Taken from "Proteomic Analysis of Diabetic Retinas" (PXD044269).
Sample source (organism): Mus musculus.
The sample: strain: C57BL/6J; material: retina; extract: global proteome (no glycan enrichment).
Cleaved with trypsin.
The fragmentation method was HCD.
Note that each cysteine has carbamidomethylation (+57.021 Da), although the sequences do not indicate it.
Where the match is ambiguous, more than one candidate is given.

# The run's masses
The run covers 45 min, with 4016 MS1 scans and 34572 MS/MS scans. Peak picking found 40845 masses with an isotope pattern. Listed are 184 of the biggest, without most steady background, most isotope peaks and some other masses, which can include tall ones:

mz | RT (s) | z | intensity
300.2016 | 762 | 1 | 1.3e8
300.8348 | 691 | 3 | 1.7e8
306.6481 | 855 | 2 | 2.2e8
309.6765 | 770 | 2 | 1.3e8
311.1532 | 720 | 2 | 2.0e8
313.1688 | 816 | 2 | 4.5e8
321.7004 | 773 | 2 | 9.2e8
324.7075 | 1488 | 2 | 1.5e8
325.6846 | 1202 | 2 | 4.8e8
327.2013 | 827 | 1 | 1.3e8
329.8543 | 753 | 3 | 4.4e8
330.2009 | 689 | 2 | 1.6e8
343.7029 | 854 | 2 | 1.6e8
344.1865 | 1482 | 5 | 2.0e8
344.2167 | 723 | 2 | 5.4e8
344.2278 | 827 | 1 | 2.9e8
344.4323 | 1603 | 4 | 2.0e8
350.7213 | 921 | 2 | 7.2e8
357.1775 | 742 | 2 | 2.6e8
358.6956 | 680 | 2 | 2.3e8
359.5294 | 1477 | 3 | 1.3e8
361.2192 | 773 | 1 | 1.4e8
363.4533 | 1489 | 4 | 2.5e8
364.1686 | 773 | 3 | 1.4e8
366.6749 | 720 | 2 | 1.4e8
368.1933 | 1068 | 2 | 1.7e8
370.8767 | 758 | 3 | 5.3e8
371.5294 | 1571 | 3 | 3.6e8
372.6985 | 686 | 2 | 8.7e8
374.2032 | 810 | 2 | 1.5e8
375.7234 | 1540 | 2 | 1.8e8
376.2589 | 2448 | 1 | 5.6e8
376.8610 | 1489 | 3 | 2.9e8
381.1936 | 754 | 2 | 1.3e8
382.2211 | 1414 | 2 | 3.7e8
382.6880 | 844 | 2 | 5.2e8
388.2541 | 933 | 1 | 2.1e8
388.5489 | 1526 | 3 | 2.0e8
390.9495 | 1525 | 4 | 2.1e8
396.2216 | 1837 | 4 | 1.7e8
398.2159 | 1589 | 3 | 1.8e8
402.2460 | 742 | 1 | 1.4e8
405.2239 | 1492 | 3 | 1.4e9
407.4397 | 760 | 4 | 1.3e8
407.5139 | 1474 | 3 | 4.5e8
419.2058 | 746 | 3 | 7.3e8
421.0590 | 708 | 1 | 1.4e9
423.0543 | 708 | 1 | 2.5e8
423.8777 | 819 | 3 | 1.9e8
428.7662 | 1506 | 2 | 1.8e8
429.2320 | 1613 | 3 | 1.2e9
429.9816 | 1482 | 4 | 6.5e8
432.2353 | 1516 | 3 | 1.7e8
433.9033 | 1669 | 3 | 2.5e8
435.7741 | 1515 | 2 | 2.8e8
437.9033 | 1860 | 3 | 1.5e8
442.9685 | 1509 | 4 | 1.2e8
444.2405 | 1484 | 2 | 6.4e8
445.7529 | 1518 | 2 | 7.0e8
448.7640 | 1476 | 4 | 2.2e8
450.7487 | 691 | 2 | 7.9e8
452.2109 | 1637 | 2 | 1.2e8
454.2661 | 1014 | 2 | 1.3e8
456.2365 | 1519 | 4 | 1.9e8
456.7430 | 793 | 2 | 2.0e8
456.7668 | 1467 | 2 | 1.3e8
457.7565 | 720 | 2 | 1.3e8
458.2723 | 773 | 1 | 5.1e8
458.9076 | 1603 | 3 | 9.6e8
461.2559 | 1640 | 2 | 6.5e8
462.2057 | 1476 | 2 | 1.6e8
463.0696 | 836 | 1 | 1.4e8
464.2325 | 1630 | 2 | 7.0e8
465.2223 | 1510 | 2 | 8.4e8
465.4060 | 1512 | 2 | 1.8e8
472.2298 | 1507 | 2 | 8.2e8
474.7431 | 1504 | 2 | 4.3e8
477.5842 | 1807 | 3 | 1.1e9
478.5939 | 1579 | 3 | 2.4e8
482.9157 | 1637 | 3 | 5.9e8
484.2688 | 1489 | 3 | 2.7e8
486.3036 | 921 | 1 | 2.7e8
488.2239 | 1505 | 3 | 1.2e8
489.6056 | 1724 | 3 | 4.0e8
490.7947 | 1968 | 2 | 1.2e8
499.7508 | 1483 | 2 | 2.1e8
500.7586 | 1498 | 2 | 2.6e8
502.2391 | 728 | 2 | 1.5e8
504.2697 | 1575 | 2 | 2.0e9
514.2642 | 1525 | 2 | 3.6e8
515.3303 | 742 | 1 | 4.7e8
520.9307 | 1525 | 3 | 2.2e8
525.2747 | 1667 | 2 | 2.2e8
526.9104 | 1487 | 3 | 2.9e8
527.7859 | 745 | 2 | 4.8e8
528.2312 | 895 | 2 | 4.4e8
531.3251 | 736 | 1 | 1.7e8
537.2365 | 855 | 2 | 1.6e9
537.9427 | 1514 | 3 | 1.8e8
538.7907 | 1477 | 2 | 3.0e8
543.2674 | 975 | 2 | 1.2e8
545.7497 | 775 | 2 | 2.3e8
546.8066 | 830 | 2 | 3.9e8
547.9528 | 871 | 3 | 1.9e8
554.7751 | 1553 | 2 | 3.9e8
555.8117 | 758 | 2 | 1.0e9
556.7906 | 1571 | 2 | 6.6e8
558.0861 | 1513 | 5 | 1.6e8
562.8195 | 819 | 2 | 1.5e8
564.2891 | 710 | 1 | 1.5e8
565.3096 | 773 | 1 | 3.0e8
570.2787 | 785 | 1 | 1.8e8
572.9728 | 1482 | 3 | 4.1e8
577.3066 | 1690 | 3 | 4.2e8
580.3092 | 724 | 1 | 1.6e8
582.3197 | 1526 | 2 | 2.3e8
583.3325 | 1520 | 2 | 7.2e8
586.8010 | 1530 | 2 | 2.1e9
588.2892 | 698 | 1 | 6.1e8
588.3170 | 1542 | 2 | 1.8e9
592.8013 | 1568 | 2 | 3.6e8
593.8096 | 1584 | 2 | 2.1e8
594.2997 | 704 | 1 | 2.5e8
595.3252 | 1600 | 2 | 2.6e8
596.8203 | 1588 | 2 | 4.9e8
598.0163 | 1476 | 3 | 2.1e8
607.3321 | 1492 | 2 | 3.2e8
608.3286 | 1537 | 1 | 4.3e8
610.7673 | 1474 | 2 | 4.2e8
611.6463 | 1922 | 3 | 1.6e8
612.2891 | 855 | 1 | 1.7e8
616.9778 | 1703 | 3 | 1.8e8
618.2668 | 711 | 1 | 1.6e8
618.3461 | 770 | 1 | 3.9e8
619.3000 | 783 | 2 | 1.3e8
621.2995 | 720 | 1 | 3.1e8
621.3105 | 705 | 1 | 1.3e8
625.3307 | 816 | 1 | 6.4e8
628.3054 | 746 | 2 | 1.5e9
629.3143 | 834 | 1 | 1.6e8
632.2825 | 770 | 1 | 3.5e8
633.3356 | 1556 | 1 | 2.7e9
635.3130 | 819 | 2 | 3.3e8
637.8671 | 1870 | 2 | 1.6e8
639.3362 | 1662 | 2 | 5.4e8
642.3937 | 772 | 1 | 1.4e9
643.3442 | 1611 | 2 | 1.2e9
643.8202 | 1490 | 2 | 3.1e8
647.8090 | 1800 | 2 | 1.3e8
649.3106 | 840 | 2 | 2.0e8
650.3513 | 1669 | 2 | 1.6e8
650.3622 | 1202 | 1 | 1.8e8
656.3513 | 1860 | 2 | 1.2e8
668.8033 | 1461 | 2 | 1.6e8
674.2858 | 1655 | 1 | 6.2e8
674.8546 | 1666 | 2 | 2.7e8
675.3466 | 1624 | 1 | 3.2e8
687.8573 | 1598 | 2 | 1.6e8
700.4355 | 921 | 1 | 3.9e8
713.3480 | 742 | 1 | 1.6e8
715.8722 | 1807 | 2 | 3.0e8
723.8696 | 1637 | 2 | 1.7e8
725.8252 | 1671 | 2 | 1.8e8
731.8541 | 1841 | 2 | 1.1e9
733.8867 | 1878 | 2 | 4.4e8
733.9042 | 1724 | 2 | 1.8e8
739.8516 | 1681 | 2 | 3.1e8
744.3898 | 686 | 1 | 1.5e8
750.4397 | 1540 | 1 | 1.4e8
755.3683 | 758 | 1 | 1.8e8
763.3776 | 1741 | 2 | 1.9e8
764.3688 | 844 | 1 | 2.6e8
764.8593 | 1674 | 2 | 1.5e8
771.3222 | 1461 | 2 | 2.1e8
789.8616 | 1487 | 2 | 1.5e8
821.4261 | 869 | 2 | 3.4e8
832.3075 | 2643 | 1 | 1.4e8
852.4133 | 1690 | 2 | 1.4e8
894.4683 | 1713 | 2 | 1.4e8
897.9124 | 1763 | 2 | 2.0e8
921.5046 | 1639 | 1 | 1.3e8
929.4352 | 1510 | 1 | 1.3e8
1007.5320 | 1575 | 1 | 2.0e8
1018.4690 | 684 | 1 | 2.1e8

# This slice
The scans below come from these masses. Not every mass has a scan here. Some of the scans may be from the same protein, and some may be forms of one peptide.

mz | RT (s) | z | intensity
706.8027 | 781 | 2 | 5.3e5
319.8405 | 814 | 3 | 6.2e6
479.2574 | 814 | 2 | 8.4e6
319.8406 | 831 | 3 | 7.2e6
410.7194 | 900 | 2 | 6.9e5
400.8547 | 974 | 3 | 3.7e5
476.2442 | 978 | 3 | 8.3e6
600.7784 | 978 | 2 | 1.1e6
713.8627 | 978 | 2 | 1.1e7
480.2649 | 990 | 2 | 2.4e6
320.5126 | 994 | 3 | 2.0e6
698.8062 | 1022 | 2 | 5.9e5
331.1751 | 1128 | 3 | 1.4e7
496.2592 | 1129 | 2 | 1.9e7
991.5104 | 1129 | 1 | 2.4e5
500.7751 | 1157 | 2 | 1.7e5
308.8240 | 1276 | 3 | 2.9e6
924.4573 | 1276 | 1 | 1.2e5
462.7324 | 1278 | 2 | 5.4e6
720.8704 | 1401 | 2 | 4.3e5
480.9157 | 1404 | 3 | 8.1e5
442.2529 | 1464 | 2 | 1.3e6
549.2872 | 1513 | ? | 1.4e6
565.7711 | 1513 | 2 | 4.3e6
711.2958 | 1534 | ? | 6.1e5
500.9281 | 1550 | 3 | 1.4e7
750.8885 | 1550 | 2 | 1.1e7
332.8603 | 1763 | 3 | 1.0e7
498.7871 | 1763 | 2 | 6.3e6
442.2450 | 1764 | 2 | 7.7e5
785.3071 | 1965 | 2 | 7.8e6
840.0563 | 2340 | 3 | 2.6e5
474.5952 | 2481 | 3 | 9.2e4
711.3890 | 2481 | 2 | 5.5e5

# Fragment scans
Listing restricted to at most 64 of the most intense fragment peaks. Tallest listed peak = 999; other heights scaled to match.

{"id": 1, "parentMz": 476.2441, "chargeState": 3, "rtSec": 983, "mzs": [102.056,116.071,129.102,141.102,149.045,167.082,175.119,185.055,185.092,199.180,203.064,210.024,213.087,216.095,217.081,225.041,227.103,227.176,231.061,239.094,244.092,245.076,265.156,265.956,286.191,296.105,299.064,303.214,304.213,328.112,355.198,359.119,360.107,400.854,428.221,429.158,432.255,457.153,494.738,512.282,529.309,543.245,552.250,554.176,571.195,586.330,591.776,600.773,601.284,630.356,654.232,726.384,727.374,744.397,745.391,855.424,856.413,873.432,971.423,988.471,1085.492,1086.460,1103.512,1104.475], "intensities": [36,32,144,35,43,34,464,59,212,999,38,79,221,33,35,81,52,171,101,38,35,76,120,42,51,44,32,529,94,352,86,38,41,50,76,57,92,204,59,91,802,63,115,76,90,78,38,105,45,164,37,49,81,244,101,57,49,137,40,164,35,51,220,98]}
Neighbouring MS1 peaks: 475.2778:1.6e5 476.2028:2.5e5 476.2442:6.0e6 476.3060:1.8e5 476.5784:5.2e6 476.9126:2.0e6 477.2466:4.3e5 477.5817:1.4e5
Interpreted peaks: 102.06 is E immonium, 175.12 is y1, 185.09 is internal PD-CO, 199.18 is a2, 203.06 is internal DD-CO, 213.09 is internal PD, 217.08 is internal DE-CO, 227.10 is internal PE, 227.18 is b2, 231.06 is internal DD, 244.09 is internal EN, 245.08 is internal DE, 265.16 is y4(2+), 286.19 is y2-NH3, 303.21 is y2, 328.11 is internal PDD, 355.20 is internal PEK, 359.12 is internal DEN, 400.85 is y10(3+), 428.22 is y7-H2O(2+), 432.26 is y3, 457.15 is internal PDDE, 494.74 is y8(2+), 512.28 is y4-NH3, 529.31 is y4, 543.25 is y9-H2O(2+), 552.25 is y9(2+), 571.20 is internal PDDEN, 591.78 is y10-H2O(2+), 600.77 is y10(2+), 630.36 is y5, 726.38 is y6-H2O, 727.37 is y6-NH3, 744.40 is y6, 855.42 is y7-H2O, 856.41 is y7-NH3, 873.43 is y7, 988.47 is y8, 1085.49 is y9-H2O, 1086.46 is y9-NH3
Ranked matches:
  LLPDDENTPEKR - high
Protein: Recoverin (Rcvrn, P34057)

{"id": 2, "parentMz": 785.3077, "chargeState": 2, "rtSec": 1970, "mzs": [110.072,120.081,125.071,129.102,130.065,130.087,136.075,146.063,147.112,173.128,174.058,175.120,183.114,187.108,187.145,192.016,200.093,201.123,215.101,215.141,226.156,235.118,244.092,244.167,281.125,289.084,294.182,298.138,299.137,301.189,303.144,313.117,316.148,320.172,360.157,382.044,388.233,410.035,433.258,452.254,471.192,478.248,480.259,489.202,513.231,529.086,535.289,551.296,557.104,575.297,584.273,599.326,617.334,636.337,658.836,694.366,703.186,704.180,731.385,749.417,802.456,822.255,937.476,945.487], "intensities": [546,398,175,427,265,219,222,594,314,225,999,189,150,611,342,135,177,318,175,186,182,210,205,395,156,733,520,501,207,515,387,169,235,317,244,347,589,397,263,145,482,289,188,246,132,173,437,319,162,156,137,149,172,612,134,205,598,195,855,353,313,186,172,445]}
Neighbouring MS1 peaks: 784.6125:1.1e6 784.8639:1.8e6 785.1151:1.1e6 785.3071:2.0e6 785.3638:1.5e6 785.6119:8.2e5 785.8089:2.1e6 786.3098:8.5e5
Interpreted peaks: no ion series assigned
Ranked matches: unassigned

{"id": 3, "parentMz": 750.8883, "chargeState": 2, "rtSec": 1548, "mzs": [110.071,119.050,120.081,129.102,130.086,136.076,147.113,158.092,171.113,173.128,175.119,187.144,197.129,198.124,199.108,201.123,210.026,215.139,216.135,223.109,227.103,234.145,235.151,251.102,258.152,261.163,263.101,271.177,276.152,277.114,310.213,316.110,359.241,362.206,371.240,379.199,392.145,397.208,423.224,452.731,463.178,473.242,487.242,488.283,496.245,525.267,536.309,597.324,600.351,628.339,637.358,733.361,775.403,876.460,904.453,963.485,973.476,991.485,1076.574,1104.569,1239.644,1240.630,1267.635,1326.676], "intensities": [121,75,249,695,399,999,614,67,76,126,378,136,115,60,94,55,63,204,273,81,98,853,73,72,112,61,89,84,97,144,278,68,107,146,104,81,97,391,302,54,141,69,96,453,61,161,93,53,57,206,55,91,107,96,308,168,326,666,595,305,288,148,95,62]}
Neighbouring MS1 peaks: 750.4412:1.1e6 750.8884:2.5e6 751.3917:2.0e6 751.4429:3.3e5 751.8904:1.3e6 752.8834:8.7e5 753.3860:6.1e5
Interpreted peaks: 120.08 is F immonium, 129.10 is y1-H2O, 130.09 is y1-NH3, 136.08 is Y immonium, 147.11 is y1, 173.13 is internal SI-CO, 187.14 is a2, 197.13 is b2-H2O, 201.12 is internal SI, 215.14 is b2, 216.14 is y2-H2O, 223.11 is internal YS-CO, 234.15 is y2, 251.10 is internal YS, 371.24 is b3, 379.20 is y3-H2O, 397.21 is y3, 452.73 is b7(2+), 487.24 is b8-H2O(2+), 496.25 is b8(2+), 597.32 is y5, 600.35 is a5, 628.34 is b5, 775.40 is b6, 876.46 is a7, 904.45 is b7, 963.49 is a8, 973.48 is b8-H2O, 991.49 is b8, 1076.57 is a9, 1104.57 is b9, 1239.64 is a10, 1267.64 is b10
Ranked matches:
  ITRQEFESIYSK - high
Protein: Recoverin (Rcvrn, P34057)

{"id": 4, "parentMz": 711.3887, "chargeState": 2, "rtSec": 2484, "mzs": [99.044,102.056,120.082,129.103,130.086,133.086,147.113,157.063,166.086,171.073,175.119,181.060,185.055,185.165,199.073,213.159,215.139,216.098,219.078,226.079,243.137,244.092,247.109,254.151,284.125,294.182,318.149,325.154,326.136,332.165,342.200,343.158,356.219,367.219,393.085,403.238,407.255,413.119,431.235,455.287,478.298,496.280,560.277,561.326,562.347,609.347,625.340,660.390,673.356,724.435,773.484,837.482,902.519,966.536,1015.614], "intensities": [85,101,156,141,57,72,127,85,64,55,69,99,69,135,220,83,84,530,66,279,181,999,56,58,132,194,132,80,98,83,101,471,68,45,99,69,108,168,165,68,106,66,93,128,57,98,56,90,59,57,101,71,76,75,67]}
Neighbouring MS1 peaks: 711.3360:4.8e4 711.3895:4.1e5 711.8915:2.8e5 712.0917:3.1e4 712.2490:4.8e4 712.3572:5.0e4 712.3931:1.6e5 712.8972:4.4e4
Interpreted peaks: 102.06 is E immonium, 120.08 is F immonium, 129.10 is y1-H2O, 130.09 is y1-NH3, 147.11 is y1, 185.17 is internal VL-CO, 213.16 is internal VL, 216.10 is a2, 219.08 is internal M[Oxidation]A, 226.08 is b2-H2O, 244.09 is b2, 247.11 is internal VM[Oxidation], 294.18 is y2, 318.15 is internal VM[Oxidation]A, 325.15 is b3-H2O, 326.14 is b3-NH3, 332.17 is internal M[Oxidation]AI, 342.20 is internal EVL, 343.16 is b3, 356.22 is internal LEI, 431.24 is internal IVM[Oxidation]A, 455.29 is internal VLEI, 478.30 is y4, 625.34 is y5, 837.48 is y7, 966.54 is y8, 1015.61 is y9-CH4SO
Ranked matches:
  NEVLEIVM[Oxidation]AIFK - high
Protein: Recoverin (Rcvrn, P34057)

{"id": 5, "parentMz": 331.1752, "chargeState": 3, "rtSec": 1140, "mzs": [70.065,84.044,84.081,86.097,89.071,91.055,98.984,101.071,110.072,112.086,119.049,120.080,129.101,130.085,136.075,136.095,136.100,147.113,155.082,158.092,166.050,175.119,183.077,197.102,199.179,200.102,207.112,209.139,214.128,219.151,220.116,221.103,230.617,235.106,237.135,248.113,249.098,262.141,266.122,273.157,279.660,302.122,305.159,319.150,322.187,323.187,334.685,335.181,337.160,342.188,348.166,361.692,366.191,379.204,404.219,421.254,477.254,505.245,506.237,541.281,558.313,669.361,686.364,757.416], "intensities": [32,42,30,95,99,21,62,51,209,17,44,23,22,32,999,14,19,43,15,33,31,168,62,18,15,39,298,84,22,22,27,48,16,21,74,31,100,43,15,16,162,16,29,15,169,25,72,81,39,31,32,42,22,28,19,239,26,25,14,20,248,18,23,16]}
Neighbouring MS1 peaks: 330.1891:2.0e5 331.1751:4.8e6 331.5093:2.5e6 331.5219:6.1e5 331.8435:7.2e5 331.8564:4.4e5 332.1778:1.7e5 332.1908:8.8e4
Interpreted peaks: 84.04 is Q-NH3 immonium, 101.07 is Q immonium, 110.07 is H immonium, 112.09 is R-NH3 immonium, 120.08 is F immonium, 136.08 is Y immonium, 158.09 is y1-NH3, 175.12 is y1, 200.10 is internal AQ, 207.11 is a2, 209.14 is internal HV-CO, 235.11 is b2, 237.14 is internal HV, 266.12 is internal QH, 279.66 is y4(2+), 305.16 is y2-NH3, 322.19 is y2, 335.18 is y5-NH3(2+), 337.16 is internal AQH, 379.20 is y6(2+), 421.25 is y3, 541.28 is y4-NH3, 558.31 is y4, 686.36 is y5, 757.42 is y6
Ranked matches:
  AYAQHVFR - high
Protein: Recoverin (Rcvrn, P34057)

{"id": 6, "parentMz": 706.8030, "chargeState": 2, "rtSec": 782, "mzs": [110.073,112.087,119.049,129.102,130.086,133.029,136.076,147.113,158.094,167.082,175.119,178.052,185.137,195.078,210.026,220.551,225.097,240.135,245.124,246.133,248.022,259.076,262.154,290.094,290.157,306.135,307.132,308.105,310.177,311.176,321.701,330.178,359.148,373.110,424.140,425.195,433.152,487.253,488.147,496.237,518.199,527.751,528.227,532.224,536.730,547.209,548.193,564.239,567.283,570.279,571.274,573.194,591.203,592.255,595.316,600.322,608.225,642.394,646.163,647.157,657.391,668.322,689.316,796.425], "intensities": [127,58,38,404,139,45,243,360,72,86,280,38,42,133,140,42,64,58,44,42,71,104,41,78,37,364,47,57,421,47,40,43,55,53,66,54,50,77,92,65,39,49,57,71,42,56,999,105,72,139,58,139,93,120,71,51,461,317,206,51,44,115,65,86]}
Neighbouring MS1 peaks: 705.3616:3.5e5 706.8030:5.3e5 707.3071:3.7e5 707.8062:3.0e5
Interpreted peaks: 129.10 is y1-H2O, 130.09 is y1-NH3, 136.08 is Y immonium, 147.11 is y1, 195.08 is b2-CH4SO, 259.08 is b2, 310.18 is y2, 373.11 is b3, 425.20 is y3, 488.15 is b4, 496.24 is y4, 567.28 is y5, 668.32 is y6, 796.43 is y7
Ranked matches:
  [Gln->pyro-Glu]-QM[Oxidation]NDEKTAADYK - high
Protein: Ubiquitin-like protein NEDD8 (Nedd8, P29595)

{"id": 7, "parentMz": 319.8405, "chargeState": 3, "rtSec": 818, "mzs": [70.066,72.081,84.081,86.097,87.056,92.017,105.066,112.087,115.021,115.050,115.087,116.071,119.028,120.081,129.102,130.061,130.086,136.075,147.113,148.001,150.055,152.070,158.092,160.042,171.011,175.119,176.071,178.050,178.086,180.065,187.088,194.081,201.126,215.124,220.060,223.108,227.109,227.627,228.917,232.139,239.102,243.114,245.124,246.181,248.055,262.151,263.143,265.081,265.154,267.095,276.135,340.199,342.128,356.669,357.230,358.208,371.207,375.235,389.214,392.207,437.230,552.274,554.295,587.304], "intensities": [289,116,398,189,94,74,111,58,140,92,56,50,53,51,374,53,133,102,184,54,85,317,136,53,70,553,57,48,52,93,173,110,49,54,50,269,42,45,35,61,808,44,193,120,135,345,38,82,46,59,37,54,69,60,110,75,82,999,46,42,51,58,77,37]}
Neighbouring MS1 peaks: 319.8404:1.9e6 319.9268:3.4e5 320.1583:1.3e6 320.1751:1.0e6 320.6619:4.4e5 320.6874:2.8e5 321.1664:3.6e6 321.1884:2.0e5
Interpreted peaks: no ion series assigned
Ranked matches: none found

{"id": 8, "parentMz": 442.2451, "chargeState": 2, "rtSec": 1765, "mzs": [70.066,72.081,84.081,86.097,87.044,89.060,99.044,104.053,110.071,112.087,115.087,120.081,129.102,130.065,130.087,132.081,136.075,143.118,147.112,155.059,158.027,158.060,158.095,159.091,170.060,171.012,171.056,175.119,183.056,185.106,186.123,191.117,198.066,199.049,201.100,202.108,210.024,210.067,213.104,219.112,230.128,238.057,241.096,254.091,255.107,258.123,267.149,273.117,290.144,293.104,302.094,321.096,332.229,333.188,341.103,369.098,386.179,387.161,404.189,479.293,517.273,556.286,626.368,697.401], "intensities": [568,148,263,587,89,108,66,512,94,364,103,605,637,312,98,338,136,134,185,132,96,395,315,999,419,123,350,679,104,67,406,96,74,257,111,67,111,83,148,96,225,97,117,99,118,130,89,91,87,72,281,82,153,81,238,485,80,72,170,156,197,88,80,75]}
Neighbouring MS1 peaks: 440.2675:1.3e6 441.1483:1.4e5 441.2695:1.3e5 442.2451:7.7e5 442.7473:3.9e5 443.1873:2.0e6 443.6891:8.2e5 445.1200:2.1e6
Interpreted peaks: 84.08 is K-NH3 immonium, 120.08 is F immonium, 129.10 is y1-H2O, 130.09 is y1-NH3, 147.11 is y1, 159.09 is W immonium, 230.13 is a2, 258.12 is b2, 332.23 is y3, 479.29 is y4, 626.37 is y5, 697.40 is y6
Ranked matches:
  WAFFGKK - medium
Protein: Recoverin (Rcvrn, P34057), if the peptide is right

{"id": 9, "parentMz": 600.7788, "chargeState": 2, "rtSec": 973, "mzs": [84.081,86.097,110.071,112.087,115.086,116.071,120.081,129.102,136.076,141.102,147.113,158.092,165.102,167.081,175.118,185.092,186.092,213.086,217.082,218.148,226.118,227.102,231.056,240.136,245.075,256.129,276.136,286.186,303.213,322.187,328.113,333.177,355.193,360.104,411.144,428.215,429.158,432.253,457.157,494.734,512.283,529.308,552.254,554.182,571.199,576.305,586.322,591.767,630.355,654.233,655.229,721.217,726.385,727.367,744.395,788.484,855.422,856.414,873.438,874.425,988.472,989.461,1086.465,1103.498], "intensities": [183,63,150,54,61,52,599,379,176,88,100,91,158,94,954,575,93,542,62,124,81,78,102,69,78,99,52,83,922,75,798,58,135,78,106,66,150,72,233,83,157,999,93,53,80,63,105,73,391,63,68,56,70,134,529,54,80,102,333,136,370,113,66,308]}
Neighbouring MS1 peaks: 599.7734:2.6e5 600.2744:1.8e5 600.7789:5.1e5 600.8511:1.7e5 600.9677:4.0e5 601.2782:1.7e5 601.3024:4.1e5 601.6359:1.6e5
Relative to scan 1, this peptide measures about 226.17 Da lighter. The two peak together, so the shorter may have broken off the longer in the ion source. Recurring here: that scan's y3, y4, y5, y6, y7, y8, y8(2+) and y9(2+).
Interpreted peaks: 84.08 is K-NH3 immonium, 112.09 is R-NH3 immonium, 158.09 is y1-NH3, 175.12 is y1, 185.09 is a2, 213.09 is b2, 217.08 is internal DE-CO, 227.10 is internal PE, 245.08 is internal DE, 286.19 is y2-NH3, 303.21 is y2, 328.11 is b3, 360.10 is internal DDE, 428.22 is y7-H2O(2+), 429.16 is a4, 432.25 is y3, 457.16 is b4, 494.73 is y8(2+), 512.28 is y4-NH3, 529.31 is y4, 552.25 is y9(2+), 571.20 is b5, 591.77 is precursor-H2O(2+), 630.36 is y5, 654.23 is b6-H2O, 655.23 is b6-NH3, 726.39 is y6-H2O, 727.37 is y6-NH3, 744.40 is y6, 855.42 is y7-H2O, 856.41 is y7-NH3, 873.44 is y7, 988.47 is y8, 1086.47 is y9-NH3, 1103.50 is y9
Ranked matches:
  PDDENTPEKR - high
Protein: Recoverin (Rcvrn, P34057)

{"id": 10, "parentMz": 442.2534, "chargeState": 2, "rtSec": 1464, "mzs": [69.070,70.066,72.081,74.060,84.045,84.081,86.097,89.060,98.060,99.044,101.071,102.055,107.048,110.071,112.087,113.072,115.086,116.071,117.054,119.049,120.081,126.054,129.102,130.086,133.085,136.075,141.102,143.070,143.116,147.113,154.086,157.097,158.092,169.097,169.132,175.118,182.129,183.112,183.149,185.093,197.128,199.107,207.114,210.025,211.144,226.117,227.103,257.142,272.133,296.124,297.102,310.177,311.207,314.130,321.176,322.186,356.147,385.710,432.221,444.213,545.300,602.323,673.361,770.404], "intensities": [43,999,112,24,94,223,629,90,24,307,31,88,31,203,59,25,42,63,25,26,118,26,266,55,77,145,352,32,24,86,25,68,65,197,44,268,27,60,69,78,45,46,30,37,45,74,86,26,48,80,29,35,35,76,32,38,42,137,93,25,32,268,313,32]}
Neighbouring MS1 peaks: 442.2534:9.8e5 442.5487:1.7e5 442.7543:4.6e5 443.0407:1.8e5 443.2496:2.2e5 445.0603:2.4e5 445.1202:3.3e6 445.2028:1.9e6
Interpreted peaks: 70.07 is P immonium, 86.10 is L/I immonium, 112.09 is R-NH3 immonium, 141.10 is internal PA-CO, 158.09 is y1-NH3, 169.10 is internal PA, 175.12 is y1, 183.15 is a2, 211.14 is b2, 226.12 is internal PAG, 272.13 is y2-NH3, 385.71 is y7(2+), 432.22 is y3, 545.30 is y4, 602.32 is y5, 673.36 is y6
Ranked matches:
  IPAGLE[Methyl]NR - fairly high
Protein: D-dopachrome decarboxylase (Ddt, O35215)

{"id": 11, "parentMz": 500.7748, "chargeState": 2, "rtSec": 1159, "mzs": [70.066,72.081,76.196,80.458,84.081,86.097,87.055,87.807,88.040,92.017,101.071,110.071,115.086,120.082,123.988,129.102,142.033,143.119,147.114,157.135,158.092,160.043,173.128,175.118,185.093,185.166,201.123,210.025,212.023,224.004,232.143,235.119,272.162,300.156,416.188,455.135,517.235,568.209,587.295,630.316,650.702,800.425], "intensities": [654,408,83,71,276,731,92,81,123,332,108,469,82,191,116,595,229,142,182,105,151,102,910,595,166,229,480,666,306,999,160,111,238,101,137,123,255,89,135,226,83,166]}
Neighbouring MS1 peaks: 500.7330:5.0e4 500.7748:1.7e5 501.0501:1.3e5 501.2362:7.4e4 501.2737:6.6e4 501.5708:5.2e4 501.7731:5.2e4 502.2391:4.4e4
Interpreted peaks: 72.08 is V immonium, 86.10 is L/I immonium, 158.09 is y1-NH3, 173.13 is a2, 175.12 is y1, 201.12 is b2, 232.14 is y2, 272.16 is b3, 416.19 is y4, 517.24 is y5, 630.32 is y6, 800.43 is y8
Ranked matches:
  TVAVITSD[Dehydrated]GR - medium
  TVAVITS[Dehydrated]DGR - very low
Protein: U6 snRNA-associated Sm-like protein LSm8 (Lsm8, Q6ZWM4)

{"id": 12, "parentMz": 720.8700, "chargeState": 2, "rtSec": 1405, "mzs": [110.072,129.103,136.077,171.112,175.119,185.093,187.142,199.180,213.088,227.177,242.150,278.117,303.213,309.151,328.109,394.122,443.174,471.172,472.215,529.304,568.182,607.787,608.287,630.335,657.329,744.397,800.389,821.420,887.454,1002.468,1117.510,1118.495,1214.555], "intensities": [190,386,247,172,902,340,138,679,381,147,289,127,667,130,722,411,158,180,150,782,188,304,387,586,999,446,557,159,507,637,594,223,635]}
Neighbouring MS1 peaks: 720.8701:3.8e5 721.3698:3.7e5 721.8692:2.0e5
Relative to scan 1, this peptide measures about 14.01 Da heavier. Shared peaks include that scan's b2, y1, y2, y4 and y6. Moved by the same mass, divided by the ion's charge: scan 1's y7 to 887.45, y8 to 1002.47, y10(2+) to 607.79.
Interpreted peaks: 175.12 is y1, 185.09 is internal PD-CO, 199.18 is a2, 213.09 is internal PD, 227.18 is b2, 303.21 is y2, 471.17 is internal PDDE[Methyl], 529.30 is y4, 607.79 is y10(2+), 608.29 is y10(2+) iso1, 744.40 is y6, 887.45 is y7, 1002.47 is y8, 1117.51 is y9, 1214.56 is y10
Ranked matches:
  LLPDDE[Methyl]NTPEKR - fairly high
Protein: Recoverin (Rcvrn, P34057)

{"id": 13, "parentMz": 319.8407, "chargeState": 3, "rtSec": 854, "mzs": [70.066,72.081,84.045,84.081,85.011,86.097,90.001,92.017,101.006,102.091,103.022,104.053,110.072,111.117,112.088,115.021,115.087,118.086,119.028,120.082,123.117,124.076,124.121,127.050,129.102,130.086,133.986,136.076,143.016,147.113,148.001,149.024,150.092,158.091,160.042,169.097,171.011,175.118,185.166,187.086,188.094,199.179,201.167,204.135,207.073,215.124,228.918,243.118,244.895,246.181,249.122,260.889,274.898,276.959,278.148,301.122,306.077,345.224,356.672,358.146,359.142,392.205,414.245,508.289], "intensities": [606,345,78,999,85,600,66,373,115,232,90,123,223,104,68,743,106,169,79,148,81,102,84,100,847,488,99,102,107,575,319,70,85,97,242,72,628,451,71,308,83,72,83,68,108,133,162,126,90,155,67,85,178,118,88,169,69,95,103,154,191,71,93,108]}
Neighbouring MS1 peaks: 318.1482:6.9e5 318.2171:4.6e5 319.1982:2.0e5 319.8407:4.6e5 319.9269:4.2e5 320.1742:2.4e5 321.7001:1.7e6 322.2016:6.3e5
Interpreted peaks: no ion series assigned
Ranked matches: no confident match

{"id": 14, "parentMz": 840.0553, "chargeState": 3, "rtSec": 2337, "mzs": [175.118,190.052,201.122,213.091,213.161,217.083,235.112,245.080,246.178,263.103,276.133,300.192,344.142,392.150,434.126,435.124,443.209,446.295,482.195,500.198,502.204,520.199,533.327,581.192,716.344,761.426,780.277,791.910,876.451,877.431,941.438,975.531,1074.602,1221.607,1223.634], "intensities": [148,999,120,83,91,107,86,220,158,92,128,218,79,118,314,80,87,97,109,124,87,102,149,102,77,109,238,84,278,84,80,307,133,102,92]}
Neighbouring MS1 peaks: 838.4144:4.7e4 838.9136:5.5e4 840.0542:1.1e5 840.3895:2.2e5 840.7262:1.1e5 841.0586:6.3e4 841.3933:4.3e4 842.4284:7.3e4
Interpreted peaks: 190.05 is b1, 201.12 is internal SI, 217.08 is internal SE, 246.18 is y2, 263.10 is internal DF, 276.13 is internal FQ, 300.19 is internal SIV, 344.14 is internal VDE, 434.13 is b3, 443.21 is internal VVDE, 446.30 is y4, 520.20 is internal EDFQ, 533.33 is y5, 581.19 is b4, 761.43 is y7, 780.28 is b6, 876.45 is y8, 975.53 is y9, 1074.60 is y10
Ranked matches:
  [Acetyl]-M[Oxidation]EDFQASEETAFVVDEVSSIVK - high
Protein: Dynein light chain Tctex-type 1 (Dynlt1, P51807)

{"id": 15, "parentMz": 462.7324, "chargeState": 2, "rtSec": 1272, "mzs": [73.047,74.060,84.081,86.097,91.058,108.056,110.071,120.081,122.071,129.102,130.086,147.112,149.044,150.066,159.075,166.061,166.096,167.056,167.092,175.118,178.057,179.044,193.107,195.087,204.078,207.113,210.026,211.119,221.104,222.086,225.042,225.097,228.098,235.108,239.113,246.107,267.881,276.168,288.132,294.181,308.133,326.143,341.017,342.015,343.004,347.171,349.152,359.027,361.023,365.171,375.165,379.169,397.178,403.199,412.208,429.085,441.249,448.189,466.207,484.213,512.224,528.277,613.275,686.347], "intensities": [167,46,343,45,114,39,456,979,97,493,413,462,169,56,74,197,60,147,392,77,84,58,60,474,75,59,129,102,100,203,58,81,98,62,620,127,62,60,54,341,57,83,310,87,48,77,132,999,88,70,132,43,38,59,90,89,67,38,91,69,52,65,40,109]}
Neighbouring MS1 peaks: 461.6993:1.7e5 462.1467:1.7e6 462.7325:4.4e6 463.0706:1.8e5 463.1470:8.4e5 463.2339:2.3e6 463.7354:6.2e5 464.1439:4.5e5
Interpreted peaks: 74.06 is a1, 84.08 is K-NH3 immonium, 110.07 is H immonium, 120.08 is F immonium, 129.10 is y1-H2O, 130.09 is y1-NH3, 147.11 is y1, 159.08 is internal SA, 207.11 is internal SF-CO, 211.12 is a2, 221.10 is b2-H2O, 225.10 is internal HS, 228.10 is internal SAS-H2O, 235.11 is internal SF, 239.11 is b2, 246.11 is internal SAS, 276.17 is y2-H2O, 294.18 is y2, 308.13 is b3-H2O, 326.14 is b3, 379.17 is b4-H2O, 397.18 is b4, 403.20 is y7-H2O(2+), 412.21 is y7(2+), 441.25 is y3, 466.21 is b5-H2O, 484.21 is b5, 528.28 is y4, 613.28 is b6-H2O, 686.35 is y6
Ranked matches:
  THSASFFK - high
Protein: D-dopachrome decarboxylase (Ddt, O35215)

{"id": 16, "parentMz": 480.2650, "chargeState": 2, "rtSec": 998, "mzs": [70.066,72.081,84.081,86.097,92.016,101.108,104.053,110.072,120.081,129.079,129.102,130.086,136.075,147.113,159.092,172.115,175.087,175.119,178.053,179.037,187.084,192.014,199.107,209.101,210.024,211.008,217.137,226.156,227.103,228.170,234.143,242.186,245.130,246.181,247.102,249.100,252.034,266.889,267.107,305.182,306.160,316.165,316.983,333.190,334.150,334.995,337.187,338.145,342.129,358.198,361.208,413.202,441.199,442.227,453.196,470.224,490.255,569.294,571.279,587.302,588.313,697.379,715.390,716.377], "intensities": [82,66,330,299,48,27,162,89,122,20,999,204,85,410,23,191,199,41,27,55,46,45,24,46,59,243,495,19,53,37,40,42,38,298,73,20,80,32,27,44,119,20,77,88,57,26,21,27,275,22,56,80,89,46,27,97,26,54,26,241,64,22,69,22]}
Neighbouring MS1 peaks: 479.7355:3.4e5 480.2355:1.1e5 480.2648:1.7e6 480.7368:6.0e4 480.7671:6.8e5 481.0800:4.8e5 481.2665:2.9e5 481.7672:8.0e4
Interpreted peaks: 70.07 is P immonium, 72.08 is V immonium, 84.08 is K-NH3 immonium, 86.10 is L/I immonium, 101.11 is K immonium, 104.05 is M immonium, 129.10 is y1-H2O, 130.09 is y1-NH3, 147.11 is y1, 217.14 is a2, 228.17 is y2-H2O, 245.13 is b2, 246.18 is y2, 342.13 is internal PED, 358.20 is y6(2+), 361.21 is y3, 441.20 is internal PEDV, 470.22 is internal KPED, 490.26 is y4, 569.29 is y5-H2O, 587.30 is y5, 697.38 is y6-H2O, 715.39 is y6
Ranked matches:
  MIKPEDVK - high
Protein: Recoverin (Rcvrn, P34057)

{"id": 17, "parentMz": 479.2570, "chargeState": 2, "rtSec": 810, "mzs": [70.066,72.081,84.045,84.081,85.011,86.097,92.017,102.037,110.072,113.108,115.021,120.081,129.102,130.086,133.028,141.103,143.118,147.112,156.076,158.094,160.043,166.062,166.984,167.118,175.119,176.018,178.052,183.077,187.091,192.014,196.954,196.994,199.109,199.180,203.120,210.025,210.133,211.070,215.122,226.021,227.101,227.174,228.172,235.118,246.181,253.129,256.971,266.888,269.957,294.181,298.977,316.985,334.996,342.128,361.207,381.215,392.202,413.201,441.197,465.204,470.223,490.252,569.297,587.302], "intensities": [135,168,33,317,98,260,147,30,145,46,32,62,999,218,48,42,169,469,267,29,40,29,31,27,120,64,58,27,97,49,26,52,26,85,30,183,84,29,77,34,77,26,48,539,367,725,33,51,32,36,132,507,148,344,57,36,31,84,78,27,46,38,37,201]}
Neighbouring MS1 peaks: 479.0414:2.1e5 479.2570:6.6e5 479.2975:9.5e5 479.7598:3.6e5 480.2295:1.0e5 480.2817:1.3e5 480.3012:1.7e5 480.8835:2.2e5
Interpreted peaks: no ion series assigned
Ranked matches: unknown

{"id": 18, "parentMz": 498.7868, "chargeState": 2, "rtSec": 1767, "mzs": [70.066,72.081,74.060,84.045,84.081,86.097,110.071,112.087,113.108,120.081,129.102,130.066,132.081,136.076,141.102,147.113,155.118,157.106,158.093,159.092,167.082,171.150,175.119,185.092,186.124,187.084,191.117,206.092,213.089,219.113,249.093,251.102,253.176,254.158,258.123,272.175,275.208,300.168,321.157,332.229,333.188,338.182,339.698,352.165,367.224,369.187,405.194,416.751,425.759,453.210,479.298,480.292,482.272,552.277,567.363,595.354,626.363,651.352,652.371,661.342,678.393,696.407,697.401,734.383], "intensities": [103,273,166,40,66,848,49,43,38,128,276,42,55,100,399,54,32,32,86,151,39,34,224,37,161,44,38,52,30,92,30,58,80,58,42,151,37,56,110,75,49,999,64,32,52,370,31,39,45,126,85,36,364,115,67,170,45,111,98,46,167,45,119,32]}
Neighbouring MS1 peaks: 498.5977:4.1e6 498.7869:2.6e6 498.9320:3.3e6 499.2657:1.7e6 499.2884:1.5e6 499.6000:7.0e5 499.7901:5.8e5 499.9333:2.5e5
Interpreted peaks: 84.08 is K-NH3 immonium, 86.10 is L/I immonium, 120.08 is F immonium, 129.10 is y1-H2O, 147.11 is y1, 159.09 is W immonium, 272.18 is a2, 275.21 is y2, 300.17 is b2, 332.23 is y3, 352.17 is internal FFG, 405.19 is internal WAF, 479.30 is y4, 626.36 is y5, 697.40 is y6
Ranked matches:
  IWAFFGKK - high
Protein: Recoverin (Rcvrn, P34057)

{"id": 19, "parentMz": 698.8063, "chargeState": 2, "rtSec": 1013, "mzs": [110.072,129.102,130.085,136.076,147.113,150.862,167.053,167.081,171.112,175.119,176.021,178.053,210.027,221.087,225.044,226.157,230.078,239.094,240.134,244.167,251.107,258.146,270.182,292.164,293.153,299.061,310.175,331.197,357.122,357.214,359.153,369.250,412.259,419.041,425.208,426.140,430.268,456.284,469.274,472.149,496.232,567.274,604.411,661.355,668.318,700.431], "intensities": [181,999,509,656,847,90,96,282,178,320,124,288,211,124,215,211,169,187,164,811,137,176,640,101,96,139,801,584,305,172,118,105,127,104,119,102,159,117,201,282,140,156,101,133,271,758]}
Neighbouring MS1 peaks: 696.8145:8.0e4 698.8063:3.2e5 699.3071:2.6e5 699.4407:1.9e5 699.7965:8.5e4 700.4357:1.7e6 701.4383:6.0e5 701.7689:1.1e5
Compared with scan 6, the neutral mass is about 15.99 Da lighter. The peaks in common include scan 6's y1, y2, y4, y5 and y6. Moved by the same mass: that scan's b3 to 357.12, b4 to 472.15.
Interpreted peaks: 129.10 is y1-H2O, 130.09 is y1-NH3, 136.08 is Y immonium, 147.11 is y1, 292.16 is y2-H2O, 293.15 is y2-NH3, 310.18 is y2, 357.12 is b3, 359.15 is internal TAAD, 425.21 is y3, 472.15 is b4, 496.23 is y4, 567.27 is y5, 668.32 is y6
Ranked matches:
  [Gln->pyro-Glu]-QMNDEKTAADYK - high
Protein: Ubiquitin-like protein NEDD8 (Nedd8, P29595)

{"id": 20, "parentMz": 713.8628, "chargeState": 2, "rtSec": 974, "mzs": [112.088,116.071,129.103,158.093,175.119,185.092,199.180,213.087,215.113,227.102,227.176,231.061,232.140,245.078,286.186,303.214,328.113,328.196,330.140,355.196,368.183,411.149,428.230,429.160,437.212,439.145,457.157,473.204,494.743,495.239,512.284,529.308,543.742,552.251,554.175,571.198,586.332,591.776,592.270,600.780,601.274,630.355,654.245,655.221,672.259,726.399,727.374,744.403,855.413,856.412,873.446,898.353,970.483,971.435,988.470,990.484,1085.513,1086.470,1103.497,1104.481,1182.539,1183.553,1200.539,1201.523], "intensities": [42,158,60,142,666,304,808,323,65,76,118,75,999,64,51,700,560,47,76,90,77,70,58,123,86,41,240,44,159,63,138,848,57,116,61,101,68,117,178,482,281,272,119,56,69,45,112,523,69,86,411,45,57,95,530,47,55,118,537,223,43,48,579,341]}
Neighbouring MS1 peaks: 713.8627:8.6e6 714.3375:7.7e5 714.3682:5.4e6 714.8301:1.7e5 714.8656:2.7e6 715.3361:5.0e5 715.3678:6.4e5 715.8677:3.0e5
Same neutral mass as scan 1, at another charge and at about the same time. Shared peaks include scan 1's y4, y5, y6, y7, y8, y8(2+), y9(2+) and y10(2+).
Interpreted peaks: 112.09 is R-NH3 immonium, 158.09 is y1-NH3, 175.12 is y1, 185.09 is internal PD-CO, 199.18 is a2, 213.09 is internal PD, 227.10 is internal PE, 227.18 is b2, 231.06 is internal DD, 245.08 is internal DE, 286.19 is y2-NH3, 303.21 is y2, 328.11 is internal PDD, 355.20 is internal PEK, 457.16 is internal PDDE, 494.74 is y8(2+), 512.28 is y4-NH3, 529.31 is y4, 543.74 is y9-NH3(2+), 552.25 is y9(2+), 571.20 is internal PDDEN, 591.78 is y10-H2O(2+), 592.27 is y10-NH3(2+), 600.78 is y10(2+), 630.36 is y5, 726.40 is y6-H2O, 727.37 is y6-NH3, 744.40 is y6, 856.41 is y7-NH3, 873.45 is y7, 971.44 is y8-NH3, 988.47 is y8, 1086.47 is y9-NH3, 1103.50 is y9, 1182.54 is y10-H2O, 1183.55 is y10-H2O iso1, 1200.54 is y10
Ranked matches:
  LLPDDENTPEKR - high
Protein: Recoverin (Rcvrn, P34057)

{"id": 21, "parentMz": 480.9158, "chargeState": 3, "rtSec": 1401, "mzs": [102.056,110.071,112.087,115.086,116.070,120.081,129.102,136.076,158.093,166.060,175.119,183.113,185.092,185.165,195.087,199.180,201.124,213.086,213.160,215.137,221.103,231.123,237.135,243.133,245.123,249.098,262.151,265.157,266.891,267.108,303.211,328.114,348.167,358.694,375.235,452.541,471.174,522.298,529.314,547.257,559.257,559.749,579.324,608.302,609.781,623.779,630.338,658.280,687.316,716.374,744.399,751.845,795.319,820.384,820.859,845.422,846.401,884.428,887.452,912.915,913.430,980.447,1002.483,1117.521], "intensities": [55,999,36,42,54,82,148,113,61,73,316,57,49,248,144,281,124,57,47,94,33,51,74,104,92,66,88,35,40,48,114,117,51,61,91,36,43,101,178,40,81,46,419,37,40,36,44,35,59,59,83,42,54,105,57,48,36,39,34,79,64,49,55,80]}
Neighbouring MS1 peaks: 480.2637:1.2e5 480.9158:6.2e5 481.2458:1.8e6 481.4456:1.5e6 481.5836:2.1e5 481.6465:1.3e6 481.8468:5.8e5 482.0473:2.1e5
Same neutral mass as scan 12, at another charge and at about the same time. Shared peaks include that scan's y1, y2, y4, y6, y7, y8 and y9.
Interpreted peaks: 102.06 is E immonium, 112.09 is R-NH3 immonium, 158.09 is y1-NH3, 175.12 is y1, 199.18 is a2, 265.16 is y4(2+), 303.21 is y2, 328.11 is internal PDD, 471.17 is internal PDDE[Methyl], 529.31 is y4, 559.26 is y9(2+), 744.40 is y6, 887.45 is y7, 1002.48 is y8, 1117.52 is y9
Ranked matches:
  LLPDDE[Methyl]NTPEKR - fairly high
  LLPDD[Methyl]ENTPEKR - very low
Protein: Recoverin (Rcvrn, P34057)

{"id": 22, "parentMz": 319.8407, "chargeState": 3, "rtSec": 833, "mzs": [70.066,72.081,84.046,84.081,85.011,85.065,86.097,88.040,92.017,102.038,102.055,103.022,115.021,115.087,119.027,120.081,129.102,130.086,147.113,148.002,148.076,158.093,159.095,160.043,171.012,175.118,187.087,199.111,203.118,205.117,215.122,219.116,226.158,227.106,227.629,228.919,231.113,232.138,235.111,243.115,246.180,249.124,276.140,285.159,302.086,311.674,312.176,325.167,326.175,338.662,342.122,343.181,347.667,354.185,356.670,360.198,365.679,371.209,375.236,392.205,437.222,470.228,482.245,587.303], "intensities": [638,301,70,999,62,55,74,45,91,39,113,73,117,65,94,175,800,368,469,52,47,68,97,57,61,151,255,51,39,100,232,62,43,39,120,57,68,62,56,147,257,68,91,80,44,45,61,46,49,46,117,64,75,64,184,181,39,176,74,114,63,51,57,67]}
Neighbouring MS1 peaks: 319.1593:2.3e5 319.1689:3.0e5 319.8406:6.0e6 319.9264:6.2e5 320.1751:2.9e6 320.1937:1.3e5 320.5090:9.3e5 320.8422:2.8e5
Interpreted peaks: no ion series assigned
Ranked matches: unassigned

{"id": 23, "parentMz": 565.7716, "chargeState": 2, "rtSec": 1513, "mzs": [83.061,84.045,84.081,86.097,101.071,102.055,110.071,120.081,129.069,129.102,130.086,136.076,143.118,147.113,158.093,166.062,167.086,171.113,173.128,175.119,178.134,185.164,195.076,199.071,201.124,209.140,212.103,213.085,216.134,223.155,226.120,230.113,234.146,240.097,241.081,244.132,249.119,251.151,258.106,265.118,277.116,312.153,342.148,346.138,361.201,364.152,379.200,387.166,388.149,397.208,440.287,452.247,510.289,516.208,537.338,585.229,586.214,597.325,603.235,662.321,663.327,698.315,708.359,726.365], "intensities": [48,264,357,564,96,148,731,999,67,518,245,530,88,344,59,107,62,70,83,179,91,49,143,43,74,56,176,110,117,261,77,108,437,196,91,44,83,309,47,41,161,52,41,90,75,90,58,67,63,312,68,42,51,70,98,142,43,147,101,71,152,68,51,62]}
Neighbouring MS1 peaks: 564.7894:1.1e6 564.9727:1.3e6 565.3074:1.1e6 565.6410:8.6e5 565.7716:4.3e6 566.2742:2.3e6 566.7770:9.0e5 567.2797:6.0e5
Compared with scan 3, the neutral mass is about 370.23 Da lighter. Recurring here: scan 3's y1, y2, y3 and y5. Shifted by that mass: that scan's b5 to 258.11 (b2 here).
Interpreted peaks: 84.05 is E-H2O immonium, 84.08 is K-NH3 immonium, 86.10 is L/I immonium, 101.07 is a1, 102.06 is E immonium, 120.08 is F immonium, 129.10 is y1-H2O, 130.09 is y1-NH3, 136.08 is Y immonium, 147.11 is y1, 173.13 is internal SI-CO, 201.12 is internal SI, 216.13 is y2-H2O, 230.11 is a2, 234.15 is y2, 240.10 is b2-H2O, 241.08 is b2-NH3, 258.11 is b2, 277.12 is internal EF, 346.14 is internal FES-H2O, 364.15 is internal FES, 379.20 is y3-H2O, 387.17 is b3-H2O, 388.15 is b3-NH3, 397.21 is y3, 510.29 is y4, 516.21 is b4-H2O, 597.33 is y5, 603.24 is b5-H2O, 708.36 is y6-H2O, 726.37 is y6
Ranked matches:
  QEFESIYSK - high
Protein: Recoverin (Rcvrn, P34057)

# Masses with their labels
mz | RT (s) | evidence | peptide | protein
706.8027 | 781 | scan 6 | [Gln->pyro-Glu]-QM[Oxidation]NDEKTAADYK | Nedd8
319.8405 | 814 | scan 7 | unlabelled | -
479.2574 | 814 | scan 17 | unlabelled | -
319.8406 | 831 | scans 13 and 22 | unlabelled | -
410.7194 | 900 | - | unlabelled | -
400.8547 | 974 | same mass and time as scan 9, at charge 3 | PDDENTPEKR | Rcvrn
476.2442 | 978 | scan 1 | LLPDDENTPEKR | Rcvrn
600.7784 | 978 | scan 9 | PDDENTPEKR | Rcvrn
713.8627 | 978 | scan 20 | LLPDDENTPEKR | Rcvrn
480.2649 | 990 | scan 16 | MIKPEDVK | Rcvrn
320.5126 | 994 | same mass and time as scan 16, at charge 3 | MIKPEDVK | Rcvrn
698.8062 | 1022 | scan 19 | [Gln->pyro-Glu]-QMNDEKTAADYK | Nedd8
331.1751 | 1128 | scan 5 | AYAQHVFR | Rcvrn
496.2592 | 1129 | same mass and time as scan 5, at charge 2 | AYAQHVFR | Rcvrn
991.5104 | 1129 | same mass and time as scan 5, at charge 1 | AYAQHVFR | Rcvrn
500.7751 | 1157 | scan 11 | TVAVITSD[Dehydrated]GR (site uncertain) | Lsm8
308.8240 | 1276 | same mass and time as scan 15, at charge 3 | THSASFFK | Ddt
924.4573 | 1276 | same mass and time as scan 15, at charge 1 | THSASFFK | Ddt
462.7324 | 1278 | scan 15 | THSASFFK | Ddt
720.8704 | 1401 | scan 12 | LLPDDE[Methyl]NTPEKR | Rcvrn
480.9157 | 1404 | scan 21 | LLPDDE[Methyl]NTPEKR (site uncertain) | Rcvrn
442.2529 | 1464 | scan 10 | IPAGLE[Methyl]NR | Ddt
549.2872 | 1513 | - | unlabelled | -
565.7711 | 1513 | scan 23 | QEFESIYSK | Rcvrn
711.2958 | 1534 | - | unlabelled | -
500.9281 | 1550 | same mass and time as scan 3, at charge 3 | ITRQEFESIYSK | Rcvrn
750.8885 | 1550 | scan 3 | ITRQEFESIYSK | Rcvrn
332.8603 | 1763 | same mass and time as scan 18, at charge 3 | IWAFFGKK | Rcvrn
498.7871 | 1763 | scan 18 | IWAFFGKK | Rcvrn
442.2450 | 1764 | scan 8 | WAFFGKK (uncertain) | Rcvrn, if the peptide is right
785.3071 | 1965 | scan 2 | unlabelled | -
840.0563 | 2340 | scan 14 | [Acetyl]-M[Oxidation]EDFQASEETAFVVDEVSSIVK | Dynlt1
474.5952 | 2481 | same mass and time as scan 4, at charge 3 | NEVLEIVM[Oxidation]AIFK | Rcvrn
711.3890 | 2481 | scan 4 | NEVLEIVM[Oxidation]AIFK | Rcvrn

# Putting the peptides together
- Scans 1, 3, 4, 5, 9, 12, 16, 18, 20, 21 and 23: 8 peptides of Recoverin (Rcvrn, P34057). These scans cover residues 44-55, 64-71, 120-151 and 155-162 of its 202 residues. Scan 8 may belong here too.
- Scans 10 and 15: 2 peptides of D-dopachrome decarboxylase (Ddt, O35215). These scans cover residues 15-22 and 76-83 of its 118 residues.